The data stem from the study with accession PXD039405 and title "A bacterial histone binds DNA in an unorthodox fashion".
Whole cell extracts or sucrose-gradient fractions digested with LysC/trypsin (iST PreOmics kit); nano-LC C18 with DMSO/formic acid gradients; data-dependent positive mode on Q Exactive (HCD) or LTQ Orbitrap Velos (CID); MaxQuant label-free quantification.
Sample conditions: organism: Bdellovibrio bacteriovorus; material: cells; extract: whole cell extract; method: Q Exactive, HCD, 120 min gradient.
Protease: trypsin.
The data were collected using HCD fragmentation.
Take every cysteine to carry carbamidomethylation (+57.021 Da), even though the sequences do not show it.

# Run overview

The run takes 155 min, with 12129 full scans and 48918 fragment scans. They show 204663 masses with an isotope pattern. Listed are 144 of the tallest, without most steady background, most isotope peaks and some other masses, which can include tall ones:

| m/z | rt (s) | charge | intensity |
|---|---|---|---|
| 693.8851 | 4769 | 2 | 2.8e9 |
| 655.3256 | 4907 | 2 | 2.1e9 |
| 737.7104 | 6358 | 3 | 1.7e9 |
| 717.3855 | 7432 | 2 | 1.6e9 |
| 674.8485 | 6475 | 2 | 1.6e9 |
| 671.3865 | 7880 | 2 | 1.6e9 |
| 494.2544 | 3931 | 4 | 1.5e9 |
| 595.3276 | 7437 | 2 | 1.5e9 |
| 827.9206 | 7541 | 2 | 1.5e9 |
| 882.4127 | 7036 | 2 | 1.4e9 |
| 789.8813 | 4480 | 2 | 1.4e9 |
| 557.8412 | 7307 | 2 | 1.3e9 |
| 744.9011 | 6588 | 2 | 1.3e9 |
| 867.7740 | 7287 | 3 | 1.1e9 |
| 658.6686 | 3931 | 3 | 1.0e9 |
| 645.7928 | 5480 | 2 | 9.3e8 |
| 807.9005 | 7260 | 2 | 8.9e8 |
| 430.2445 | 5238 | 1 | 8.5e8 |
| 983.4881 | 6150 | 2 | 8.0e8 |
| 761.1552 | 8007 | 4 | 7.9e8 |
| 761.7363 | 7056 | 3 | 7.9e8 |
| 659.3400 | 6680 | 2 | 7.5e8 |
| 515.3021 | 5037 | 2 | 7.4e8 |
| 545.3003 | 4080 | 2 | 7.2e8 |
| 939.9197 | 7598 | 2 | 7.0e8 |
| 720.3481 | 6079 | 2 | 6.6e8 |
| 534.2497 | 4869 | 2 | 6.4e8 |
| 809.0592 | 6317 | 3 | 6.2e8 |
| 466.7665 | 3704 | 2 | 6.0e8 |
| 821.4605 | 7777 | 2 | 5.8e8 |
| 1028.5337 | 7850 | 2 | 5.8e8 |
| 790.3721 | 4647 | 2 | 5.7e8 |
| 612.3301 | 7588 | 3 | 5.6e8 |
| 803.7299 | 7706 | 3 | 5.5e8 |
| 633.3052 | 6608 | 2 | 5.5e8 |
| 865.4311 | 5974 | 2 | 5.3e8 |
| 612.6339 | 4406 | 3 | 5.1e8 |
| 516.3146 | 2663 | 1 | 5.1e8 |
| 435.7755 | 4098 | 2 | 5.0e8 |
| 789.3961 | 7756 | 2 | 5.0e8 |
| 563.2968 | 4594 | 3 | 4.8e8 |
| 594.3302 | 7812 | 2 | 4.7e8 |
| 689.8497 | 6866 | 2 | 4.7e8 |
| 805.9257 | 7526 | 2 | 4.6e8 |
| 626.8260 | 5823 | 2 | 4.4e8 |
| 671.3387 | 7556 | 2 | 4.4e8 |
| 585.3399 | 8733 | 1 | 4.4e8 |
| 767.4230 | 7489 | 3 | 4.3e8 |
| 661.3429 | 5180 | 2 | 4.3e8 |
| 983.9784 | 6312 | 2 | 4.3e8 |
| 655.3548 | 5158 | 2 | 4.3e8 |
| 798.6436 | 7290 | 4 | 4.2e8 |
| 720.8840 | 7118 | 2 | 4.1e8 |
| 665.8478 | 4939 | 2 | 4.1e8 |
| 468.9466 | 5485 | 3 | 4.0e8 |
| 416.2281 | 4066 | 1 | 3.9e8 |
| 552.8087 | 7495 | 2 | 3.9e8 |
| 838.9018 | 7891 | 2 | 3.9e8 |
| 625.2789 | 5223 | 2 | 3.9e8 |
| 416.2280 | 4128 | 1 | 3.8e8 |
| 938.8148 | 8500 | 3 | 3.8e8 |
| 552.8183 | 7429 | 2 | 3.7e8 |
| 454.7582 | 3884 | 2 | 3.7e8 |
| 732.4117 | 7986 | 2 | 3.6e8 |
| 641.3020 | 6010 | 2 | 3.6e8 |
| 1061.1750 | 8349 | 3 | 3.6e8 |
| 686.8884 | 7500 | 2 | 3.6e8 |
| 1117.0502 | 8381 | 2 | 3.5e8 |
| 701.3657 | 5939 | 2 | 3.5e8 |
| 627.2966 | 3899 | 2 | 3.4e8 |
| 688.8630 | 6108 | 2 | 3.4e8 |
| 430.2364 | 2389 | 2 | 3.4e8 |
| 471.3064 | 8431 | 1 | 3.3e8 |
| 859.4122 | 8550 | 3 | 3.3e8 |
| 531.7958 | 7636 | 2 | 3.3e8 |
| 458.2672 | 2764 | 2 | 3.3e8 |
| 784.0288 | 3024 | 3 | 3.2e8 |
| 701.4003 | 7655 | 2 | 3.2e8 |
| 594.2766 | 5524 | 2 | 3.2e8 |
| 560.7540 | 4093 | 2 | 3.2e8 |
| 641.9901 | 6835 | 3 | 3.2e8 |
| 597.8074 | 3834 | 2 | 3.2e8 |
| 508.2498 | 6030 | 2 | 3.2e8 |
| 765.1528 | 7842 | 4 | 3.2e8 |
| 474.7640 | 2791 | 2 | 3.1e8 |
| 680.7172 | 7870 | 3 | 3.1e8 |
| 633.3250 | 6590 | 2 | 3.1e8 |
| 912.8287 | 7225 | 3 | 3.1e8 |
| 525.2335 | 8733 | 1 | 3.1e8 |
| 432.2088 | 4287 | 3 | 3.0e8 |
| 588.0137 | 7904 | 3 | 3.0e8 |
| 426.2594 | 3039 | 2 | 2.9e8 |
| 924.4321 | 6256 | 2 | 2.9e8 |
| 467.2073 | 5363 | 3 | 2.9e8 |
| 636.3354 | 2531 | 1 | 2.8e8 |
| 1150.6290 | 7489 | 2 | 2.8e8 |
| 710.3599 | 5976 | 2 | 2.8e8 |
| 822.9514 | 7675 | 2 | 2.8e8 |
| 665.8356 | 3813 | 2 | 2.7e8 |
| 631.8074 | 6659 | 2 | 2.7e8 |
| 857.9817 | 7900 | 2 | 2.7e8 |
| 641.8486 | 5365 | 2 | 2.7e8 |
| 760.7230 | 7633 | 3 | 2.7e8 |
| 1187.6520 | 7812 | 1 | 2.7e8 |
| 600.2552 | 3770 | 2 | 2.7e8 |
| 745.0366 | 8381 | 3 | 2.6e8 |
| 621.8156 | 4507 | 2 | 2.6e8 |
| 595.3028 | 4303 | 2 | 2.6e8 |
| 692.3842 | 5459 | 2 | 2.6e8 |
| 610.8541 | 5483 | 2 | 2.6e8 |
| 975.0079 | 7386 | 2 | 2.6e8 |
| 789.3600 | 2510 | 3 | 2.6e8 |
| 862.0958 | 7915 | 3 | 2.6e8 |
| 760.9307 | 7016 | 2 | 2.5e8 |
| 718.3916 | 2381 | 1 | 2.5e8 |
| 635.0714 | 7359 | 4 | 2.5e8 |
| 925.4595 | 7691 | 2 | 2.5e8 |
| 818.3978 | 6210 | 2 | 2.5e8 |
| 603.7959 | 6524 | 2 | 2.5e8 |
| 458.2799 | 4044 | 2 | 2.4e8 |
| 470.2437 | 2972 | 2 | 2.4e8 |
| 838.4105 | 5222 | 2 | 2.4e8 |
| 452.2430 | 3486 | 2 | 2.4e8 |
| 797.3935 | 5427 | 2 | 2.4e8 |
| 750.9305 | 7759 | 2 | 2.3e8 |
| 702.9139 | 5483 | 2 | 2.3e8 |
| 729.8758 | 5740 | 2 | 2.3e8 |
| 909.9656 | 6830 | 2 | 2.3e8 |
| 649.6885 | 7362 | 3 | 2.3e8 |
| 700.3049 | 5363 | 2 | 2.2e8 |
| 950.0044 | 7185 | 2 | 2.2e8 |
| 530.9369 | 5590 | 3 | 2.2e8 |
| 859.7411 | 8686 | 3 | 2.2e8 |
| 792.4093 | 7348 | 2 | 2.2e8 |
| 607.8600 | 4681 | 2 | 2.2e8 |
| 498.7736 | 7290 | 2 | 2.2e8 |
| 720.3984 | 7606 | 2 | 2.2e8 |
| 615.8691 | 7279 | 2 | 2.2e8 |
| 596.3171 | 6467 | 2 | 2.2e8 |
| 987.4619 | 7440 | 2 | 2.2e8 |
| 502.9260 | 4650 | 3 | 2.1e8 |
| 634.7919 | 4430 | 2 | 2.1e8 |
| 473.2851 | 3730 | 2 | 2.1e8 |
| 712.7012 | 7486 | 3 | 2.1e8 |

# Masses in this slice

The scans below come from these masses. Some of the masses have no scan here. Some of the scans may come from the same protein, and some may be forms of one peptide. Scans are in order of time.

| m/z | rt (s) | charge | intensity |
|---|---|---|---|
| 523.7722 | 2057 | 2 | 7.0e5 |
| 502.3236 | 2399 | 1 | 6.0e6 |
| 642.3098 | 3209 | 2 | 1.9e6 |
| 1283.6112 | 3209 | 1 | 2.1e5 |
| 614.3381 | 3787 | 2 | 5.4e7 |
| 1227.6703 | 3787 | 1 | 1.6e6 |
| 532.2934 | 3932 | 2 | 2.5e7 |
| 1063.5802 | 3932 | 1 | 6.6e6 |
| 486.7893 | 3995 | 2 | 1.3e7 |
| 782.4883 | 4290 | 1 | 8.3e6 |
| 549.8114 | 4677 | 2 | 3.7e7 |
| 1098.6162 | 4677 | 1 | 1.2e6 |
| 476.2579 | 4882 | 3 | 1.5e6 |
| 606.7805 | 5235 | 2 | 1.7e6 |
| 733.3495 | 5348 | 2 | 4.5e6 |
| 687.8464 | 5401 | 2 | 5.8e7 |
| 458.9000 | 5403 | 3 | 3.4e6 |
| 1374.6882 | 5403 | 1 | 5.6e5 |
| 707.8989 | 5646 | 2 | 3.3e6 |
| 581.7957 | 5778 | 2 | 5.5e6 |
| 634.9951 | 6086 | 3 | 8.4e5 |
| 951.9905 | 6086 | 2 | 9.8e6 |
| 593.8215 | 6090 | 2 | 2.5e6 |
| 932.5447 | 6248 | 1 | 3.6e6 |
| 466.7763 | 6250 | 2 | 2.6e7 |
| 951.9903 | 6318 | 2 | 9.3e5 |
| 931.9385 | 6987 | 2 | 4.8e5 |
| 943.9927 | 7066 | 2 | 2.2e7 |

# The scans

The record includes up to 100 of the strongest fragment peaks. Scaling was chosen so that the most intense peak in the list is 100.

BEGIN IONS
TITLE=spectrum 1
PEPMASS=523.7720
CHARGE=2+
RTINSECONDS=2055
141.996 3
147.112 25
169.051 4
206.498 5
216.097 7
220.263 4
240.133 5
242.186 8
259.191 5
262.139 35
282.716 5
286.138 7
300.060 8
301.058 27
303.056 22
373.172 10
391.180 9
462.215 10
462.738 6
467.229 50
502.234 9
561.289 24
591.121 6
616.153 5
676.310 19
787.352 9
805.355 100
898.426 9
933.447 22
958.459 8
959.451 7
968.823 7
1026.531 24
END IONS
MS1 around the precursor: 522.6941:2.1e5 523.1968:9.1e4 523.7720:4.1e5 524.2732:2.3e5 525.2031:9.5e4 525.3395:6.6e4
Potential peptides: {"IKEDVAEDK": 0.99}
Protein: TonB-like protein (Bd0180, Q6MRB1)
Fragment ions: 147.112 y(1)+ | 262.139 y(2)+ | 391.180 y(3)+ | 462.215 y(4)+ | 561.289 y(5)+ | 676.310 y(6)+ | 805.355 y(7)+ | 933.447 y(8)+ | 467.229 y(8)++ | 242.186 b(2)+ | 373.172 y(3)-H2O+ | 787.352 y(7)-H2O+ | 286.138 internal DVA

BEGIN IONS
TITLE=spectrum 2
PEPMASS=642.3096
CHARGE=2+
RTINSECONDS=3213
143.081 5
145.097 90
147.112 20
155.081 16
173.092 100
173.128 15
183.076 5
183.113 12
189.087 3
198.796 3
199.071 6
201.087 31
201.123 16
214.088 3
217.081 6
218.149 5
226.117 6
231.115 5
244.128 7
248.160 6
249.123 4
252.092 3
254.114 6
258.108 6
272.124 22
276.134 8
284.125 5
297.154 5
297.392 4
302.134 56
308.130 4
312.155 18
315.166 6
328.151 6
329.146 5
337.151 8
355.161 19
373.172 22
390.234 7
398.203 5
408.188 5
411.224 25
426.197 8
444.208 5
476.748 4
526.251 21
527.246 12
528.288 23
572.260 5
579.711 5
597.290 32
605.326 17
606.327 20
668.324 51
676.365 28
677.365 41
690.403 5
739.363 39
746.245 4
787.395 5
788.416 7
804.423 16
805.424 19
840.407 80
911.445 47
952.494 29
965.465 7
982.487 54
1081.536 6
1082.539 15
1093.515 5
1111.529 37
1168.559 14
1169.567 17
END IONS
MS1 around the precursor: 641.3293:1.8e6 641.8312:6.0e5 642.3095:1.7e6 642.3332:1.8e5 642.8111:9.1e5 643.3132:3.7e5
Potential peptides: {"TAEAATAAADYTK": 0.99}
Protein: Coiled coil domain-containing protein (Bd3498, Q6MHP2)
Fragment ions: 147.112 y(1)+ | 248.160 y(2)+ | 411.224 y(3)+ | 526.251 y(4)+ | 597.290 y(5)+ | 668.324 y(6)+ | 739.363 y(7)+ | 840.407 y(8)+ | 911.445 y(9)+ | 982.487 y(10)+ | 1111.529 y(11)+ | 173.092 b(2)+ | 302.134 b(3)+ | 373.172 b(4)+ | 444.208 b(5)+ | 965.465 y(10)-NH3+ | 1093.515 y(11)-H2O+ | 155.081 b(2)-H2O+ | 284.125 b(3)-H2O+ | 355.161 b(4)-H2O+ | 426.197 b(5)-H2O+ | 527.246 b(6)-H2O+ | 145.097 a(2)+ | 143.081 internal AA | 183.076 internal AE-H2O | 201.087 internal AE | 226.117 internal AAT-H2O | 244.128 internal AAT | 254.114 internal AEA-H2O | 258.108 internal AAD | 272.124 internal AEA | 315.166 internal AATA | 329.146 internal AAAD
Probably co-isolated: ISEFQASQTAAK/2 at m/z 640.83, with 201.123 b(2)+ | 218.149 y(2)+ | 390.234 y(4)+ | 605.326 y(6)+ | 676.365 y(7)+ | 804.423 y(8)+

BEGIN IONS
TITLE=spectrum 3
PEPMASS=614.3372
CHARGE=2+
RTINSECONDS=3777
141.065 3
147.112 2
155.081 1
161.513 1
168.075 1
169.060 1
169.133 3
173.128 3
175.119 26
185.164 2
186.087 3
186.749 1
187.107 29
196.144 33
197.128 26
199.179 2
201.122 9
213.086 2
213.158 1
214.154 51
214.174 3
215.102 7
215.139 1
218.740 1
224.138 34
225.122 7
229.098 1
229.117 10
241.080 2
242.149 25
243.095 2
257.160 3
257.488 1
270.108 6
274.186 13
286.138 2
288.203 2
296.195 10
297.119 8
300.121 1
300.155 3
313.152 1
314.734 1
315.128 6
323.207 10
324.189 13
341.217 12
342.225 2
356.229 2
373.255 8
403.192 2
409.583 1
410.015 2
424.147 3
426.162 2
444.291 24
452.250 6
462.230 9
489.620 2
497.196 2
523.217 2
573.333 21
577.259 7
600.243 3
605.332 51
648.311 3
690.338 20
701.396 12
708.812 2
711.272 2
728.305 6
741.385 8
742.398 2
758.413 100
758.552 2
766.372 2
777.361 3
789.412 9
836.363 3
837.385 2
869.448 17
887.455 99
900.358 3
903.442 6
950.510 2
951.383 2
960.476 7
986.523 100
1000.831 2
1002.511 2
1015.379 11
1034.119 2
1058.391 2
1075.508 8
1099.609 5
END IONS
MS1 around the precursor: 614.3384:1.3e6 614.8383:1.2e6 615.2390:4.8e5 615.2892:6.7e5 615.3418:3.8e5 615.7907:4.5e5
Potential peptides: {"QLVEGQEAVVR": 0.99}
Protein: Probable DNA-binding stress protein (Bd1236, Q6MNL2)
Fragment ions: 175.119 y(1)+ | 274.186 y(2)+ | 373.255 y(3)+ | 444.291 y(4)+ | 573.333 y(5)+ | 701.396 y(6)+ | 758.413 y(7)+ | 887.455 y(8)+ | 986.523 y(9)+ | 1099.609 y(10)+ | 242.149 b(2)+ | 341.217 b(3)+ | 257.160 y(2)-NH3+ | 356.229 y(3)-NH3+ | 741.385 y(7)-NH3+ | 869.448 y(8)-H2O+ | 224.138 b(2)-H2O+ | 225.122 b(2)-NH3+ | 323.207 b(3)-H2O+ | 324.189 b(3)-NH3+ | 452.250 b(4)-H2O+ | 766.372 b(7)-H2O+ | 214.154 a(2)+ | 605.332 precursor-H2O++ | 185.164 internal LV-CO | 186.087 internal GQ | 201.122 internal VE-CO | 213.158 internal LV | 229.117 internal VE | 286.138 internal VEG | 297.119 internal EGQ-H2O | 300.155 internal EAV | 315.128 internal EGQ
Probably co-isolated: GPDGNVLDASER/2 at m/z 615.29, with 155.081 b(2)+ | 270.108 b(3)+ | 462.230 y(4)+ | 577.259 y(5)+ | 690.338 y(6)+ | 789.412 y(7)+ | 960.476 y(9)+

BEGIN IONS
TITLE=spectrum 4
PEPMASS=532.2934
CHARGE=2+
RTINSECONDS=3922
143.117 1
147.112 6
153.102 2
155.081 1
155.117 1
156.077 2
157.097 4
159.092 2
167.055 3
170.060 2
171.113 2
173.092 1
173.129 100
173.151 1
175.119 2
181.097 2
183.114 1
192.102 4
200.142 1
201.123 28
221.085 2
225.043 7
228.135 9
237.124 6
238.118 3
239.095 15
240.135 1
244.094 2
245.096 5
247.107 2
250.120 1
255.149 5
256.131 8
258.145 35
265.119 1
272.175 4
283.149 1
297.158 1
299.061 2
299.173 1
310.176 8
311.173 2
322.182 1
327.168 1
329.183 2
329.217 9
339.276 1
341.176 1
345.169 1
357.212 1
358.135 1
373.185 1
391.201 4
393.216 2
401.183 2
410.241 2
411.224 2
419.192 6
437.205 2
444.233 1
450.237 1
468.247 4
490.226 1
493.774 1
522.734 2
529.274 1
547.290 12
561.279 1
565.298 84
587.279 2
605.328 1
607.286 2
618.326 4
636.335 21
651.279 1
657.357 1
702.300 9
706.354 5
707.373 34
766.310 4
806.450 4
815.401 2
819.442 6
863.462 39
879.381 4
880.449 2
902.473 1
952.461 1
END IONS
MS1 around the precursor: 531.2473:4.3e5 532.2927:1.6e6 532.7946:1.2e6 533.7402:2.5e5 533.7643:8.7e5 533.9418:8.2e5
Potential peptides: {"SLGVAAPGTYK": 0.99}
Protein: Probable DNA-binding stress protein (Bd1236, Q6MNL2)
Fragment ions: 147.112 y(1)+ | 310.176 y(2)+ | 411.224 y(3)+ | 468.247 y(4)+ | 565.298 y(5)+ | 283.149 y(5)++ | 636.335 y(6)+ | 707.373 y(7)+ | 863.462 y(9)+ | 201.123 b(2)+ | 258.145 b(3)+ | 357.212 b(4)+ | 393.216 y(3)-H2O+ | 450.237 y(4)-H2O+ | 547.290 y(5)-H2O+ | 618.326 y(6)-H2O+ | 183.114 b(2)-H2O+ | 240.135 b(3)-H2O+ | 410.241 b(5)-H2O+ | 173.129 a(2)+ | 329.217 a(4)+ | 143.117 internal LG-CO | 155.081 internal PG | 157.097 internal GV | 171.113 internal LG | 228.135 internal GVA | 237.124 internal TY-CO | 238.118 internal PGT-H2O | 247.107 internal TY-H2O | 256.131 internal PGT | 265.119 internal TY | 297.158 internal AAPG | 299.173 internal GVAA | 327.168 internal APGT | 419.192 internal PGTY

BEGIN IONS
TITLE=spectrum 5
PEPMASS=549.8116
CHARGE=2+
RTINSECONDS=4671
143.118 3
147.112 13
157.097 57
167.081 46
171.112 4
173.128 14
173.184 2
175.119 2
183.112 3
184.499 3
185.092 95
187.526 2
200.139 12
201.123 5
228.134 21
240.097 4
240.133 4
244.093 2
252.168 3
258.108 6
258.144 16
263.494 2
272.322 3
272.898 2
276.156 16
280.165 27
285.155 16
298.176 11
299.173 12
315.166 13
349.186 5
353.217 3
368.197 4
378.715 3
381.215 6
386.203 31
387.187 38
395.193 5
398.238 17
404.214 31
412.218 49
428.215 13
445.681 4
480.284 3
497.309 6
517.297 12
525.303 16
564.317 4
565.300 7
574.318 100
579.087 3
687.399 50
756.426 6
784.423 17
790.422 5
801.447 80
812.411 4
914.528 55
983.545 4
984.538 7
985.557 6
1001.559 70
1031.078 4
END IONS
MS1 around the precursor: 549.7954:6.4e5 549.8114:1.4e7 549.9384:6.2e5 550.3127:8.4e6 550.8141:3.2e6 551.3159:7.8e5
Potential peptides: {"PSINIGIQEK": 0.99}
Protein: Probable DNA-binding stress protein (Bd1236, Q6MNL2)
Fragment ions: 147.112 y(1)+ | 276.156 y(2)+ | 404.214 y(3)+ | 517.297 y(4)+ | 574.318 y(5)+ | 687.399 y(6)+ | 801.447 y(7)+ | 914.528 y(8)+ | 1001.559 y(9)+ | 185.092 b(2)+ | 298.176 b(3)+ | 412.218 b(4)+ | 525.303 b(5)+ | 258.144 y(2)-H2O+ | 386.203 y(3)-H2O+ | 387.187 y(3)-NH3+ | 784.423 y(7)-NH3+ | 983.545 y(9)-H2O+ | 984.538 y(9)-NH3+ | 167.081 b(2)-H2O+ | 280.165 b(3)-H2O+ | 395.193 b(4)-NH3+ | 564.317 b(6)-H2O+ | 565.300 b(6)-NH3+ | 157.097 a(2)+ | 497.309 a(5)+ | 143.118 internal IG-CO | 171.112 internal IG | 173.128 internal SI-CO | 183.112 internal SI-H2O | 200.139 internal IN-CO | 201.123 internal SI | 228.134 internal IN | 240.097 internal QE-H2O | 258.108 internal QE | 285.155 internal NIG | 299.173 internal GIQ | 315.166 internal SIN | 398.238 internal INIG | 428.215 internal GIQE

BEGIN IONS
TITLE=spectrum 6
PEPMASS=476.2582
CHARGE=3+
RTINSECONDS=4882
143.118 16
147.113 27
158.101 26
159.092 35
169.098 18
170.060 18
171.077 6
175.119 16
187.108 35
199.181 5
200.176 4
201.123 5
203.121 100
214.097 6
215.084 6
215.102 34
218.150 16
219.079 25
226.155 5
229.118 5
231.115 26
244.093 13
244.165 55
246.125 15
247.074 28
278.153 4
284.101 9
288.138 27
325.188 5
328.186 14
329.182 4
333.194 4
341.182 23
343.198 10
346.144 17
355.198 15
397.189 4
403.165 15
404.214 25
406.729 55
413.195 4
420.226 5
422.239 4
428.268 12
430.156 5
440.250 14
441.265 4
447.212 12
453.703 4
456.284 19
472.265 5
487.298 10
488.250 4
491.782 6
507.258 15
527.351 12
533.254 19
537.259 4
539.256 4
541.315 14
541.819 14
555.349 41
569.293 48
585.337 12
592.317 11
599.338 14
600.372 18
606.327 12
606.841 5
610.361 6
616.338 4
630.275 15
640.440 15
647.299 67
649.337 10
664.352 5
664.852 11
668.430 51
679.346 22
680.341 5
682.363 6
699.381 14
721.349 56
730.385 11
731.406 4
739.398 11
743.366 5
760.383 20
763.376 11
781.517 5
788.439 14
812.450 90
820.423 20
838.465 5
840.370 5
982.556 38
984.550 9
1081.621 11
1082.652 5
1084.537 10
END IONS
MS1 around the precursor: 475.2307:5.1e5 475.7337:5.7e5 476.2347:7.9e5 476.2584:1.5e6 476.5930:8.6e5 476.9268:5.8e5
Potential peptides: {"VDMVGLPDKVEPK": 0.99}
Protein: TonB-like protein (Bd0180, Q6MRB1)
Fragment ions: 147.113 y(1)+ | 244.165 y(2)+ | 187.108 y(3)++ | 600.372 y(5)+ | 812.450 y(7)+ | 406.729 y(7)++ | 982.556 y(9)+ | 491.782 y(9)++ | 1081.621 y(10)+ | 541.315 y(10)++ | 606.841 y(11)++ | 664.352 y(12)++ | 215.102 b(2)+ | 346.144 b(3)+ | 226.155 y(2)-H2O+ | 355.198 y(3)-H2O+ | 288.138 internal MVG | 341.182 internal PDK | 343.198 internal DKV | 403.165 internal DMVG | 440.250 internal PDKV | 569.293 internal PDKVE | 541.819 y(10)++ iso1
Probably co-isolated: KIEDLVNEQIAR/3 at m/z 476.60, with 175.119 y(1)+ | 487.298 y(4)+ | 599.338 b(5)+ | 616.338 y(5)+ | 730.385 y(6)+

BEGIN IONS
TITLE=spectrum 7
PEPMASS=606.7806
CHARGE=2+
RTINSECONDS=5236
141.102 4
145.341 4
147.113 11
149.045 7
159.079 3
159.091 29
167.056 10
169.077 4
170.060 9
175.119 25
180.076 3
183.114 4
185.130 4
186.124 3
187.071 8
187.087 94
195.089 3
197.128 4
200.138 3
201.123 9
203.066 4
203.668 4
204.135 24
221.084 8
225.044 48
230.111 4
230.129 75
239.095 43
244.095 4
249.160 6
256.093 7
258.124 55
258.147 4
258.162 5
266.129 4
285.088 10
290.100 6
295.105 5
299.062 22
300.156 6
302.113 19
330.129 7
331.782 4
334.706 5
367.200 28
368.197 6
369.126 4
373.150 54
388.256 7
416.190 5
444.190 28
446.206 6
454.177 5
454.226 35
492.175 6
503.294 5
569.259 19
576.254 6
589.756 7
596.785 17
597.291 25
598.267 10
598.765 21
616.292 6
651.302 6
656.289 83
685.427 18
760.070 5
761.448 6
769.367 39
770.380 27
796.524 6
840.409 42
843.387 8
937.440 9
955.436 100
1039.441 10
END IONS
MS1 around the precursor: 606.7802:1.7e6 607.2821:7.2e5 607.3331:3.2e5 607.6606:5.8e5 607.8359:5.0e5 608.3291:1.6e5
Potential peptides: {"AWDAISDSYGK": 0.99}
Protein: Coiled coil domain-containing protein (Bd3498, Q6MHP2)
Fragment ions: 147.113 y(1)+ | 204.135 y(2)+ | 367.200 y(3)+ | 454.226 y(4)+ | 569.259 y(5)+ | 656.289 y(6)+ | 769.367 y(7)+ | 840.409 y(8)+ | 955.436 y(9)+ | 258.124 b(2)+ | 373.150 b(3)+ | 444.190 b(4)+ | 186.124 y(2)-H2O+ | 230.129 a(2)+ | 416.190 a(4)+ | 598.267 precursor-NH3++ | 183.114 internal IS-H2O | 185.130 internal AI | 187.071 internal DA | 201.123 internal IS | 203.066 internal SD | 290.100 internal SDS | 300.156 internal DAI | 302.113 internal WD | 159.091 imm(W)

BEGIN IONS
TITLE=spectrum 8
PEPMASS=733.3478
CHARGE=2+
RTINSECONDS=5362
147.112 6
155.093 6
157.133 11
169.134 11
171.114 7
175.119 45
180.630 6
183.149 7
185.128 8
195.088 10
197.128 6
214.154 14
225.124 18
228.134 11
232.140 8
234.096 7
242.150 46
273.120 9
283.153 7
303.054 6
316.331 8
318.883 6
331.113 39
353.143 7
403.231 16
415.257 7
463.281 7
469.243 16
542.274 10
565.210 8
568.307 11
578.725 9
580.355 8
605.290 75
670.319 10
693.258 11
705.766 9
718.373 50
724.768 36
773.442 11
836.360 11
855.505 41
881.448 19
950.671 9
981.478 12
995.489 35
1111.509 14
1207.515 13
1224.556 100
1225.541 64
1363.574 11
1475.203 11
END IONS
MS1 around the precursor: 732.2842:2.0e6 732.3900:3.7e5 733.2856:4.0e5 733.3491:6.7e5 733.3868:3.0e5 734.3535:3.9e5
Potential peptides: {"LQNDNYISDLDR": 0.99}
Protein: TonB-like protein (Bd0180, Q6MRB1)
Fragment ions: 175.119 y(1)+ | 403.231 y(3)+ | 605.290 y(5)+ | 718.373 y(6)+ | 881.448 y(7)+ | 995.489 y(8)+ | 1224.556 y(10)+ | 242.150 b(2)+ | 273.120 y(2)-NH3+ | 1207.515 y(10)-NH3+ | 225.124 b(2)-NH3+ | 214.154 a(2)+

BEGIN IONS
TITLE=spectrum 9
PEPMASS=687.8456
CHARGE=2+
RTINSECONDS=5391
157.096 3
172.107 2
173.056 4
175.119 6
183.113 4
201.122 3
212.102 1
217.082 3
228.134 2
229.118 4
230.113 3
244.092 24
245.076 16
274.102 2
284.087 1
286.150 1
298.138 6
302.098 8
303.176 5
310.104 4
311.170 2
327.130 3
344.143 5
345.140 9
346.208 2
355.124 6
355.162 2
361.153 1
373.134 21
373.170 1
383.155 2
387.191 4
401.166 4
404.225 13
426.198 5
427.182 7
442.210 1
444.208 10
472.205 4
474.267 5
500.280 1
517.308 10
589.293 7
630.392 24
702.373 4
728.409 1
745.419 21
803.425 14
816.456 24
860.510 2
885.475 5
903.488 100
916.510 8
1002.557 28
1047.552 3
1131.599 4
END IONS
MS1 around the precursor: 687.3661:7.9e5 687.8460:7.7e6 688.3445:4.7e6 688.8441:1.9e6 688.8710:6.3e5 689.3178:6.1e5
Potential peptides: {"AGDEVSADLLTQR": 0.99}
Protein: Probable DNA-binding stress protein (Bd1236, Q6MNL2)
Fragment ions: 175.119 y(1)+ | 303.176 y(2)+ | 404.225 y(3)+ | 517.308 y(4)+ | 630.392 y(5)+ | 745.419 y(6)+ | 816.456 y(7)+ | 903.488 y(8)+ | 1002.557 y(9)+ | 1131.599 y(10)+ | 244.092 b(3)+ | 373.134 b(4)+ | 472.205 b(5)+ | 286.150 y(2)-NH3+ | 500.280 y(4)-NH3+ | 885.475 y(8)-H2O+ | 355.124 b(4)-H2O+ | 345.140 a(4)+ | 444.208 a(5)+ | 173.056 internal GD | 201.122 internal EV-CO | 212.102 internal TQ-H2O | 217.082 internal DE-CO | 229.118 internal EV | 230.113 internal TQ | 245.076 internal DE | 274.102 internal SAD | 284.087 internal GDE-H2O | 302.098 internal GDE | 344.143 internal DEV | 373.170 internal VSAD | 401.166 internal GDEV

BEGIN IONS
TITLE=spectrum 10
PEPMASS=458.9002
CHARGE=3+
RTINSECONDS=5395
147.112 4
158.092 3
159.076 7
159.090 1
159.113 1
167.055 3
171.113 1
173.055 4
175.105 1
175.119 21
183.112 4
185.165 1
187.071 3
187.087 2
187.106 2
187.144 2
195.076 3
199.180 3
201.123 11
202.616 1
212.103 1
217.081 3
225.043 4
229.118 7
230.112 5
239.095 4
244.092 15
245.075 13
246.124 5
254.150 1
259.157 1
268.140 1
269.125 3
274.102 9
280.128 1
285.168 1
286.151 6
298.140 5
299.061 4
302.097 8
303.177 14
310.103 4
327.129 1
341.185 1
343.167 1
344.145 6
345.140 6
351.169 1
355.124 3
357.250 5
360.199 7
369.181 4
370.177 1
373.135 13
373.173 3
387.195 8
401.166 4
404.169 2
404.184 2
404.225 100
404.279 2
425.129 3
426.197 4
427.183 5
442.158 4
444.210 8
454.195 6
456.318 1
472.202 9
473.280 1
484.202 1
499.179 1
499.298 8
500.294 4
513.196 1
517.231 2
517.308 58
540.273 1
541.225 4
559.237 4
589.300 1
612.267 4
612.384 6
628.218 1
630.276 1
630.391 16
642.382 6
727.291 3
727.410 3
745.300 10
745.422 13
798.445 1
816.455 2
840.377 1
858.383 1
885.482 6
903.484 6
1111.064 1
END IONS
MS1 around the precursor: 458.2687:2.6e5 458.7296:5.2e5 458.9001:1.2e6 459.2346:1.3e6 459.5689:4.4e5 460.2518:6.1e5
The same neutral mass as scan 9, in a different charge state and at about the same time. The peaks in common include scan 9's y(1)+, y(2)+, y(3)+, y(4)+, y(5)+, y(6)+, y(7)+ and y(8)+.
Potential peptides: {"AGDEVSADLLTQR": 0.99}
Protein: Probable DNA-binding stress protein (Bd1236, Q6MNL2)
Fragment ions: 175.119 y(1)+ | 303.177 y(2)+ | 404.225 y(3)+ | 202.616 y(3)++ | 517.308 y(4)+ | 259.157 y(4)++ | 630.391 y(5)+ | 745.422 y(6)+ | 816.455 y(7)+ | 903.484 y(8)+ | 244.092 b(3)+ | 373.135 b(4)+ | 472.202 b(5)+ | 559.237 b(6)+ | 630.276 b(7)+ | 745.300 b(8)+ | 858.383 b(9)+ | 158.092 y(1)-NH3+ | 285.168 y(2)-H2O+ | 286.151 y(2)-NH3+ | 387.195 y(3)-NH3+ | 499.298 y(4)-H2O+ | 612.384 y(5)-H2O+ | 727.410 y(6)-H2O+ | 798.445 y(7)-H2O+ | 885.482 y(8)-H2O+ | 355.124 b(4)-H2O+ | 454.195 b(5)-H2O+ | 541.225 b(6)-H2O+ | 612.267 b(7)-H2O+ | 727.291 b(8)-H2O+ | 840.377 b(9)-H2O+ | 345.140 a(4)+ | 444.210 a(5)+ | 159.076 internal SA | 159.113 internal VS-CO | 173.055 internal GD | 187.071 internal AD | 187.106 internal VS | 201.123 internal EV-CO | 212.103 internal TQ-H2O | 217.081 internal DE-CO | 229.118 internal EV | 230.112 internal TQ | 245.075 internal DE | 274.102 internal SAD | 302.097 internal GDE | 344.145 internal DEV | 373.173 internal VSAD | 401.166 internal GDEV

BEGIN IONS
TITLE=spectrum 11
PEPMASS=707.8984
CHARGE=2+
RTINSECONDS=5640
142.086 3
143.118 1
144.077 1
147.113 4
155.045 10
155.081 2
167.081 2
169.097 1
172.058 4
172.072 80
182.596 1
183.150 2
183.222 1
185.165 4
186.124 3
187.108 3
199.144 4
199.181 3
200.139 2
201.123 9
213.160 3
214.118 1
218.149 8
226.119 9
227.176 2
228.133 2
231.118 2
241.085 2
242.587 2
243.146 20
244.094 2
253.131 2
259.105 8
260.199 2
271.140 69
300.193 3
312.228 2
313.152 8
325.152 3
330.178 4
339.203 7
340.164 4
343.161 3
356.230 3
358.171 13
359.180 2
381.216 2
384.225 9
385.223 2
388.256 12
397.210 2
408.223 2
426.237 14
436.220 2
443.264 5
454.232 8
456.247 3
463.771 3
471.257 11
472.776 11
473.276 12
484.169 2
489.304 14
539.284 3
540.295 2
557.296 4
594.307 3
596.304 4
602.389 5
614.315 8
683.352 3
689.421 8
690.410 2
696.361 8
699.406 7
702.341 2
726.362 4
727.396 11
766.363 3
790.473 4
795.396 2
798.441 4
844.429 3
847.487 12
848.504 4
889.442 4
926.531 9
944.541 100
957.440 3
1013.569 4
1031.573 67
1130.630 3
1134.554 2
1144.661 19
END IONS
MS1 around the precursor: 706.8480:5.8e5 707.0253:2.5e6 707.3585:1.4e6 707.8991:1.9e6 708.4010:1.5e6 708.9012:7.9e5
Potential peptides: {"GNVLSPGTSLTGIAK": 0.99}
Protein: TonB-like protein (Bd0180, Q6MRB1)
Fragment ions: 147.113 y(1)+ | 218.149 y(2)+ | 388.256 y(4)+ | 489.304 y(5)+ | 602.389 y(6)+ | 689.421 y(7)+ | 790.473 y(8)+ | 847.487 y(9)+ | 944.541 y(10)+ | 472.776 y(10)++ | 1031.573 y(11)+ | 1144.661 y(12)+ | 172.072 b(2)+ | 271.140 b(3)+ | 384.225 b(4)+ | 471.257 b(5)+ | 200.139 y(2)-H2O+ | 201.123 y(2)-NH3+ | 926.531 y(10)-H2O+ | 463.771 y(10)-H2O++ | 1013.569 y(11)-H2O+ | 155.045 b(2)-NH3+ | 253.131 b(3)-H2O+ | 454.232 b(5)-NH3+ | 795.396 b(9)-H2O+ | 144.077 a(2)+ | 243.146 a(3)+ | 356.230 a(4)+ | 443.264 a(5)+ | 155.081 internal PG | 185.165 internal VL-CO | 186.124 internal NV-CO | 213.160 internal VL | 214.118 internal NV | 300.193 internal VLS | 343.161 internal SPGT | 456.247 internal PGTSL | 557.296 internal PGTSLT | 473.276 y(10)++ iso1

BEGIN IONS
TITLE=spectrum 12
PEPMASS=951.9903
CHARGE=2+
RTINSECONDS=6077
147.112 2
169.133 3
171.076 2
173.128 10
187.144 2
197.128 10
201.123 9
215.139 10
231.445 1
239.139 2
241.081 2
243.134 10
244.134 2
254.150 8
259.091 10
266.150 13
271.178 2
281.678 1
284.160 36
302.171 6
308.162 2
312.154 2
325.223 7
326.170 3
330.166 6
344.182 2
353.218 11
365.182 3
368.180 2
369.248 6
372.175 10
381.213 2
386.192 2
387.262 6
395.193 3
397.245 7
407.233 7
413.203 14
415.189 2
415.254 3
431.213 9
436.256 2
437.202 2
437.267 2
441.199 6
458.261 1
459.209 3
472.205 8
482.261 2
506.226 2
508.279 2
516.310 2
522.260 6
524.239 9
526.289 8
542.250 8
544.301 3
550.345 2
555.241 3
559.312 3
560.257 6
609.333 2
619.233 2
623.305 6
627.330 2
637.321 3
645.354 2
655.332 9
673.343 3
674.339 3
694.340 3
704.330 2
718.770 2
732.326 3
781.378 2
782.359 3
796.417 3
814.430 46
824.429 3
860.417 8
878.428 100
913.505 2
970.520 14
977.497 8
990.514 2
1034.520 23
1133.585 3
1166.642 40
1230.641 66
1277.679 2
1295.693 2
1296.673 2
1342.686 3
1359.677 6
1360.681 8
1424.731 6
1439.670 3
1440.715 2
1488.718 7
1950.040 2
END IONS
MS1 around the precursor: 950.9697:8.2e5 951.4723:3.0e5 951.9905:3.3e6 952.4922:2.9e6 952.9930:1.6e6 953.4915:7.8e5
Potential peptides: {"LTSIEEPVGVPSATDM[+15.9949]IK": 0.99}
Protein: Probable DNA-binding stress protein (Bd1236, Q6MNL2)
Fragment ions: 147.112 y(1)+ | 407.233 y(3)+ | 522.260 y(4)+ | 623.305 y(5)+ | 694.340 y(6)+ | 781.378 y(7)+ | 878.428 y(8)+ | 977.497 y(9)+ | 1034.520 y(10)+ | 1133.585 y(11)+ | 1230.641 y(12)+ | 1359.677 y(13)+ | 1488.718 y(14)+ | 215.139 b(2)+ | 302.171 b(3)+ | 415.254 b(4)+ | 544.301 b(5)+ | 673.343 b(6)+ | 458.261 y(4)-CH4SO+ | 559.312 y(5)-CH4SO+ | 814.430 y(8)-CH4SO+ | 860.417 y(8)-H2O+ | 913.505 y(9)-CH4SO+ | 970.520 y(10)-CH4SO+ | 1166.642 y(12)-CH4SO+ | 1424.731 y(14)-CH4SO+ | 197.128 b(2)-H2O+ | 284.160 b(3)-H2O+ | 397.245 b(4)-H2O+ | 526.289 b(5)-H2O+ | 655.332 b(6)-H2O+ | 187.144 a(2)+ | 387.262 a(4)+ | 173.128 internal SI-CO | 201.123 internal SI | 241.081 internal EE-H2O | 243.134 internal IE | 254.150 internal PVG | 259.091 internal EE | 308.162 internal EPV-H2O | 312.154 internal SIE-H2O | 326.170 internal EPV | 330.166 internal SIE | 353.218 internal PVGV | 372.175 internal IEE | 431.213 internal TSIE | 459.209 internal SIEE | 472.205 internal PSATD | 1360.681 y(13)+ iso1

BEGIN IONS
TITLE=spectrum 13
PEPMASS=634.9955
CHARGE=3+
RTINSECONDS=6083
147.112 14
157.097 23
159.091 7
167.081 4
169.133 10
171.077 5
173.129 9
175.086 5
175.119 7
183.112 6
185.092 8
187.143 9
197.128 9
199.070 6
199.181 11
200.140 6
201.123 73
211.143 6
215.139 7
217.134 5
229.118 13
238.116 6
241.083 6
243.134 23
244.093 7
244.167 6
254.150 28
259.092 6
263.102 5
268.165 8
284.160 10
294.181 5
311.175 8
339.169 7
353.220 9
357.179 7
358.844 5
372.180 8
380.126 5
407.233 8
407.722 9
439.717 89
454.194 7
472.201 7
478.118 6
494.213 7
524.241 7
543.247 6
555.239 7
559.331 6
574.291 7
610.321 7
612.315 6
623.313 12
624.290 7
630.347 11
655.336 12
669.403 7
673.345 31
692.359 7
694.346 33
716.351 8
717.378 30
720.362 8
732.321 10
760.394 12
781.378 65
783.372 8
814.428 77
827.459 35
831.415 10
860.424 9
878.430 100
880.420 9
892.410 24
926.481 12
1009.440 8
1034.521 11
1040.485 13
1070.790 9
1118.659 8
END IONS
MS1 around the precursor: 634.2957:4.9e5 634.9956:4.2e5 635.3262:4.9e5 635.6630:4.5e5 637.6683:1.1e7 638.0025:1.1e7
The same neutral mass as scan 12, in a different charge state and at about the same time. Recurring here: that scan's b(6)+, y(1)+, y(3)+, y(5)+, y(6)+, y(7)+, y(8)+ and y(10)+.
Potential peptides: {"LTSIEEPVGVPSATDM[+15.9949]IK": 0.99}
Protein: Probable DNA-binding stress protein (Bd1236, Q6MNL2)
Fragment ions: 147.112 y(1)+ | 407.233 y(3)+ | 623.313 y(5)+ | 694.346 y(6)+ | 781.378 y(7)+ | 878.430 y(8)+ | 439.717 y(8)++ | 1034.521 y(10)+ | 215.139 b(2)+ | 673.345 b(6)+ | 926.481 b(9)+ | 630.347 y(6)-CH4SO+ | 339.169 y(6)-NH3++ | 717.378 y(7)-CH4SO+ | 814.428 y(8)-CH4SO+ | 860.424 y(8)-H2O+ | 407.722 y(8)-CH4SO++ | 197.128 b(2)-H2O+ | 284.160 b(3)-H2O+ | 655.336 b(6)-H2O+ | 187.143 a(2)+ | 254.150 internal PVG | 353.220 internal PVGV | 357.179 internal PSAT | 372.180 internal IEE

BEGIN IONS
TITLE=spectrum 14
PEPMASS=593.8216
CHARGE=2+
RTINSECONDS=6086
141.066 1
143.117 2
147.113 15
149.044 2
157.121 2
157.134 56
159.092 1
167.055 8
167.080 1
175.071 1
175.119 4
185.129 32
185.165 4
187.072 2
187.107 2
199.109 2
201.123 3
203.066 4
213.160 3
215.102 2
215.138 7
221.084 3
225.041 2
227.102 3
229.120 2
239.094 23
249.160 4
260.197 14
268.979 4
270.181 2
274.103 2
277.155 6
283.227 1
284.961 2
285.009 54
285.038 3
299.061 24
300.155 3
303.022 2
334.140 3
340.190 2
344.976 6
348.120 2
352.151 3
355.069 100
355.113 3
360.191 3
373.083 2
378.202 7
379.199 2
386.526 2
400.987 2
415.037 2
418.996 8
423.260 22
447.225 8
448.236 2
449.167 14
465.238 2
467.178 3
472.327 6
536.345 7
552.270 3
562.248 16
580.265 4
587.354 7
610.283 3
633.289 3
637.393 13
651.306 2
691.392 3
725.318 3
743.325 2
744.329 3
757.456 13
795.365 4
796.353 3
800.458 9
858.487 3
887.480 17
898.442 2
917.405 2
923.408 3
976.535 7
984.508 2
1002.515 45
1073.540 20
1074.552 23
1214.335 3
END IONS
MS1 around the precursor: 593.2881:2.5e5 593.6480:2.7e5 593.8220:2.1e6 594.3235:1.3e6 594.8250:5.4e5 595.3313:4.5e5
Potential peptides: {"LADSYTLYLK": 0.99}
Protein: Probable DNA-binding stress protein (Bd1236, Q6MNL2)
Fragment ions: 147.113 y(1)+ | 260.197 y(2)+ | 423.260 y(3)+ | 536.345 y(4)+ | 637.393 y(5)+ | 800.458 y(6)+ | 887.480 y(7)+ | 1002.515 y(8)+ | 185.129 b(2)+ | 300.155 b(3)+ | 651.306 b(6)+ | 984.508 y(8)-H2O+ | 633.289 b(6)-H2O+ | 157.134 a(2)+ | 274.103 internal ADS | 334.140 internal SYT-H2O | 352.151 internal SYT | 360.191 internal YTL-H2O | 378.202 internal YTL | 465.238 internal SYTL | 467.178 internal DSYT

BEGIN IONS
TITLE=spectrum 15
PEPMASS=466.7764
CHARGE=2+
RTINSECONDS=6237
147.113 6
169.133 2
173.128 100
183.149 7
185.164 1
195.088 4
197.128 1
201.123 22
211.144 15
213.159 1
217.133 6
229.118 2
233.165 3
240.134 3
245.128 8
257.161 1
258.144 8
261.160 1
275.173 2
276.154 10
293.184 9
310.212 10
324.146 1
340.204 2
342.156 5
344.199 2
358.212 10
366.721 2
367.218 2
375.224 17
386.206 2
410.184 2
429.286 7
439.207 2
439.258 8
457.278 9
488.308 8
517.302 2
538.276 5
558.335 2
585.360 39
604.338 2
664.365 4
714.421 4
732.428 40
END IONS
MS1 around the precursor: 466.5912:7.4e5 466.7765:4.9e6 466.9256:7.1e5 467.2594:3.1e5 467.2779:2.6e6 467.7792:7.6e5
Potential peptides: {"SIFPLVEK": 0.99}
Protein: Probable DNA-binding stress protein (Bd1236, Q6MNL2)
Fragment ions: 147.113 y(1)+ | 276.154 y(2)+ | 375.224 y(3)+ | 488.308 y(4)+ | 585.360 y(5)+ | 293.184 y(5)++ | 732.428 y(6)+ | 366.721 y(6)++ | 201.123 b(2)+ | 258.144 y(2)-H2O+ | 714.421 y(6)-H2O+ | 173.128 a(2)+ | 183.149 internal PL-CO | 185.164 internal LV-CO | 211.144 internal PL | 213.159 internal LV | 217.133 internal FP-CO | 229.118 internal VE | 233.165 internal IF-CO | 245.128 internal FP | 261.160 internal IF | 310.212 internal PLV | 358.212 internal IFP | 439.258 internal PLVE | 457.278 internal FPLV
Probably co-isolated: GHFPVPVFLEQK/3 at m/z 466.59, with 195.088 b(2)+ | 275.173 y(2)+ | 342.156 b(3)+ | 439.207 b(4)+ | 538.276 b(5)+ | 664.365 y(5)+

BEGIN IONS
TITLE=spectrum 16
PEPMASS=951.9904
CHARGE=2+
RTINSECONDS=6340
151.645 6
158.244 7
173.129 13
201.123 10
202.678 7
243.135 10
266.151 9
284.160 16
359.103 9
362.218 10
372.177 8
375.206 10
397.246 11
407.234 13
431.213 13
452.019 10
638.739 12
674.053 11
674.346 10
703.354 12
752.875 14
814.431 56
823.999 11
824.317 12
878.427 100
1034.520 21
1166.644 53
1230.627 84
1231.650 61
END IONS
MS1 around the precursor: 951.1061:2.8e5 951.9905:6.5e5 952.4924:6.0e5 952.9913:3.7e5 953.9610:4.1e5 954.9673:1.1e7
The same precursor as scan 12, but 4 min later. Recurring here: scan 12's y(3)+, y(8)+, y(10)+ and y(12)+.
Potential peptides: {"LTSIEEPVGVPSATDM[+15.9949]IK": 0.60}
Protein: Probable DNA-binding stress protein (Bd1236, Q6MNL2), if the peptide is right
Fragment ions: 407.234 y(3)+ | 878.427 y(8)+ | 1034.520 y(10)+ | 1230.627 y(12)+ | 814.431 y(8)-CH4SO+ | 1166.644 y(12)-CH4SO+ | 284.160 b(3)-H2O+ | 397.246 b(4)-H2O+ | 372.177 internal IEE | 431.213 internal TSIE

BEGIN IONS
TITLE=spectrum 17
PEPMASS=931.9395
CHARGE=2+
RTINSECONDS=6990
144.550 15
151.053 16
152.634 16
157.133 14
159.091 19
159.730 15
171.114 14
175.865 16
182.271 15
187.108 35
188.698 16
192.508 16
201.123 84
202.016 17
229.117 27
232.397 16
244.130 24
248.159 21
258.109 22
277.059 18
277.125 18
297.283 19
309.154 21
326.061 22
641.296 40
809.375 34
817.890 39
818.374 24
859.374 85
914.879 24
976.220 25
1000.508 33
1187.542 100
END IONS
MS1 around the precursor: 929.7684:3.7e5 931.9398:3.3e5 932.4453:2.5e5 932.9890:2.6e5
Potential peptides: no reliable match

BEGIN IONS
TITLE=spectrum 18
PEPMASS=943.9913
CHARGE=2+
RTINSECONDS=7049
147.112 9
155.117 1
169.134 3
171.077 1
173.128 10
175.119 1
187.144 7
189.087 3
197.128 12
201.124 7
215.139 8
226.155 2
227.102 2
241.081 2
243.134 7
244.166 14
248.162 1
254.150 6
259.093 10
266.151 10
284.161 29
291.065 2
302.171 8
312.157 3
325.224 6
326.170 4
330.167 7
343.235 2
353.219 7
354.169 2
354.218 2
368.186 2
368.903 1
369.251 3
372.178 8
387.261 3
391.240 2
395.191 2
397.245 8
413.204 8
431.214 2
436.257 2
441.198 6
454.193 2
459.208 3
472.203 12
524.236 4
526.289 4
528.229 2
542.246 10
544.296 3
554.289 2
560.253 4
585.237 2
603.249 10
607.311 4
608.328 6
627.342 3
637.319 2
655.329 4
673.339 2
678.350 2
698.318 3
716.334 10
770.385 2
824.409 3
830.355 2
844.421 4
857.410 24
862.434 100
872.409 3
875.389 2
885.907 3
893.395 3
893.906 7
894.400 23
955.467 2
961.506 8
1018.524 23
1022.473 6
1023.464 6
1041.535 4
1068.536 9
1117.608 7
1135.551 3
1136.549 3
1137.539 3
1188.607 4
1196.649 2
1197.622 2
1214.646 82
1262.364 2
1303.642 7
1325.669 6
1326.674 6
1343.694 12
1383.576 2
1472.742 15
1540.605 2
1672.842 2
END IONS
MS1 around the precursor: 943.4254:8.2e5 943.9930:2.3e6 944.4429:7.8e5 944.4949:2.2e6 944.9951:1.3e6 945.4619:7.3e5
Relative to scan 13, this peptide measures about 16.00 Da lighter. Shared peaks include that scan's b(2)+, b(6)+ and y(1)+. Shifted by that mass: that scan's y(3)+ to 391.240, y(5)+ to 607.311, y(6)+ to 678.350, y(8)+ to 862.434, y(10)+ to 1018.524.
Potential peptides: {"LTSIEEPVGVPSATDMIK": 0.99}
Protein: Probable DNA-binding stress protein (Bd1236, Q6MNL2)
Fragment ions: 147.112 y(1)+ | 391.240 y(3)+ | 607.311 y(5)+ | 678.350 y(6)+ | 862.434 y(8)+ | 961.506 y(9)+ | 1018.524 y(10)+ | 1117.608 y(11)+ | 1214.646 y(12)+ | 1343.694 y(13)+ | 1472.742 y(14)+ | 1672.842 y(16)+ | 215.139 b(2)+ | 302.171 b(3)+ | 544.296 b(5)+ | 673.339 b(6)+ | 770.385 b(7)+ | 844.421 y(8)-H2O+ | 1196.649 y(12)-H2O+ | 1197.622 y(12)-NH3+ | 1325.669 y(13)-H2O+ | 1326.674 y(13)-NH3+ | 197.128 b(2)-H2O+ | 284.161 b(3)-H2O+ | 397.245 b(4)-H2O+ | 526.289 b(5)-H2O+ | 655.329 b(6)-H2O+ | 187.144 a(2)+ | 171.077 internal TS-H2O | 173.128 internal SI-CO | 189.087 internal TS | 201.124 internal SI | 227.102 internal EP | 241.081 internal EE-H2O | 243.134 internal IE | 254.150 internal PVG | 259.093 internal EE | 312.157 internal SIE-H2O | 326.170 internal EPV | 330.167 internal SIE | 353.219 internal PVGV | 354.169 internal IEE-H2O | 372.178 internal IEE | 431.214 internal TSIE | 459.208 internal SIEE | 472.203 internal PSATD

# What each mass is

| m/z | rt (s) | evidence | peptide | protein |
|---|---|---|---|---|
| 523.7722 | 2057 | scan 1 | IKEDVAEDK | TonB-like protein (Q6MRB1) |
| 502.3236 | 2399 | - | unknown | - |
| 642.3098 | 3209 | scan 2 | TAEAATAAADYTK | Coiled coil domain-containing protein (Q6MHP2) |
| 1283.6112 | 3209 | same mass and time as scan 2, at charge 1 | TAEAATAAADYTK | Coiled coil domain-containing protein (Q6MHP2) |
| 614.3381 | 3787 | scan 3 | QLVEGQEAVVR | Probable DNA-binding stress protein (Q6MNL2) |
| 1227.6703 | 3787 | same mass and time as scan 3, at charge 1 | QLVEGQEAVVR | Probable DNA-binding stress protein (Q6MNL2) |
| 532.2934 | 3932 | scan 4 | SLGVAAPGTYK | Probable DNA-binding stress protein (Q6MNL2) |
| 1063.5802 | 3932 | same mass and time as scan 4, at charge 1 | SLGVAAPGTYK | Probable DNA-binding stress protein (Q6MNL2) |
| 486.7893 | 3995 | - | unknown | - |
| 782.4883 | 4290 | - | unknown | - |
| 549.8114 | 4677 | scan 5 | PSINIGIQEK | Probable DNA-binding stress protein (Q6MNL2) |
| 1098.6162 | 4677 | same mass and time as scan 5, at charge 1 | PSINIGIQEK | Probable DNA-binding stress protein (Q6MNL2) |
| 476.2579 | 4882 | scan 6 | VDMVGLPDKVEPK | TonB-like protein (Q6MRB1) |
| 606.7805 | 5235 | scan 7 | AWDAISDSYGK | Coiled coil domain-containing protein (Q6MHP2) |
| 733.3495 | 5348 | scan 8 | LQNDNYISDLDR | TonB-like protein (Q6MRB1) |
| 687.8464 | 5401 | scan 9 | AGDEVSADLLTQR | Probable DNA-binding stress protein (Q6MNL2) |
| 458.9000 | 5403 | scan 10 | AGDEVSADLLTQR | Probable DNA-binding stress protein (Q6MNL2) |
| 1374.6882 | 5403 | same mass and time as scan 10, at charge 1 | AGDEVSADLLTQR | Probable DNA-binding stress protein (Q6MNL2) |
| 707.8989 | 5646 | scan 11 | GNVLSPGTSLTGIAK | TonB-like protein (Q6MRB1) |
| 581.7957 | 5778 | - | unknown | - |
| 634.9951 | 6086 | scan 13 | LTSIEEPVGVPSATDM[+15.9949]IK | Probable DNA-binding stress protein (Q6MNL2) |
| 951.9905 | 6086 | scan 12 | LTSIEEPVGVPSATDM[+15.9949]IK | Probable DNA-binding stress protein (Q6MNL2) |
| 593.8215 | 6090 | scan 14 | LADSYTLYLK | Probable DNA-binding stress protein (Q6MNL2) |
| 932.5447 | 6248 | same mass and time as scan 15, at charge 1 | SIFPLVEK | Probable DNA-binding stress protein (Q6MNL2) |
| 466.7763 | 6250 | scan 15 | SIFPLVEK | Probable DNA-binding stress protein (Q6MNL2) |
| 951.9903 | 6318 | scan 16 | LTSIEEPVGVPSATDM[+15.9949]IK (uncertain) | Probable DNA-binding stress protein (Q6MNL2), if the peptide is right |
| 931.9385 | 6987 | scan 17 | unknown | - |
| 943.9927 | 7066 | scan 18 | LTSIEEPVGVPSATDMIK | Probable DNA-binding stress protein (Q6MNL2) |

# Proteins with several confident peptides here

- Scans 1, 6, 8 and 11: 4 peptides of TonB-like protein (Bd0180, Q6MRB1). These scans cover residues 53-65, 150-158 and 179-205 of its 286 residues.
- Scans 2 and 7: 2 peptides of Coiled coil domain-containing protein (Bd3498, Q6MHP2). These scans cover residues 29-41 and 119-129 of its 138 residues.
- Scans 3, 4, 5, 9, 10, 12, 13, 14, 15 and 18: 7 peptides of Probable DNA-binding stress protein (Bd1236, Q6MNL2). These scans cover residues 13-22, 35-44, 84-94, 99-127 and 131-151 of its 167 residues. Scan 16 may belong here too.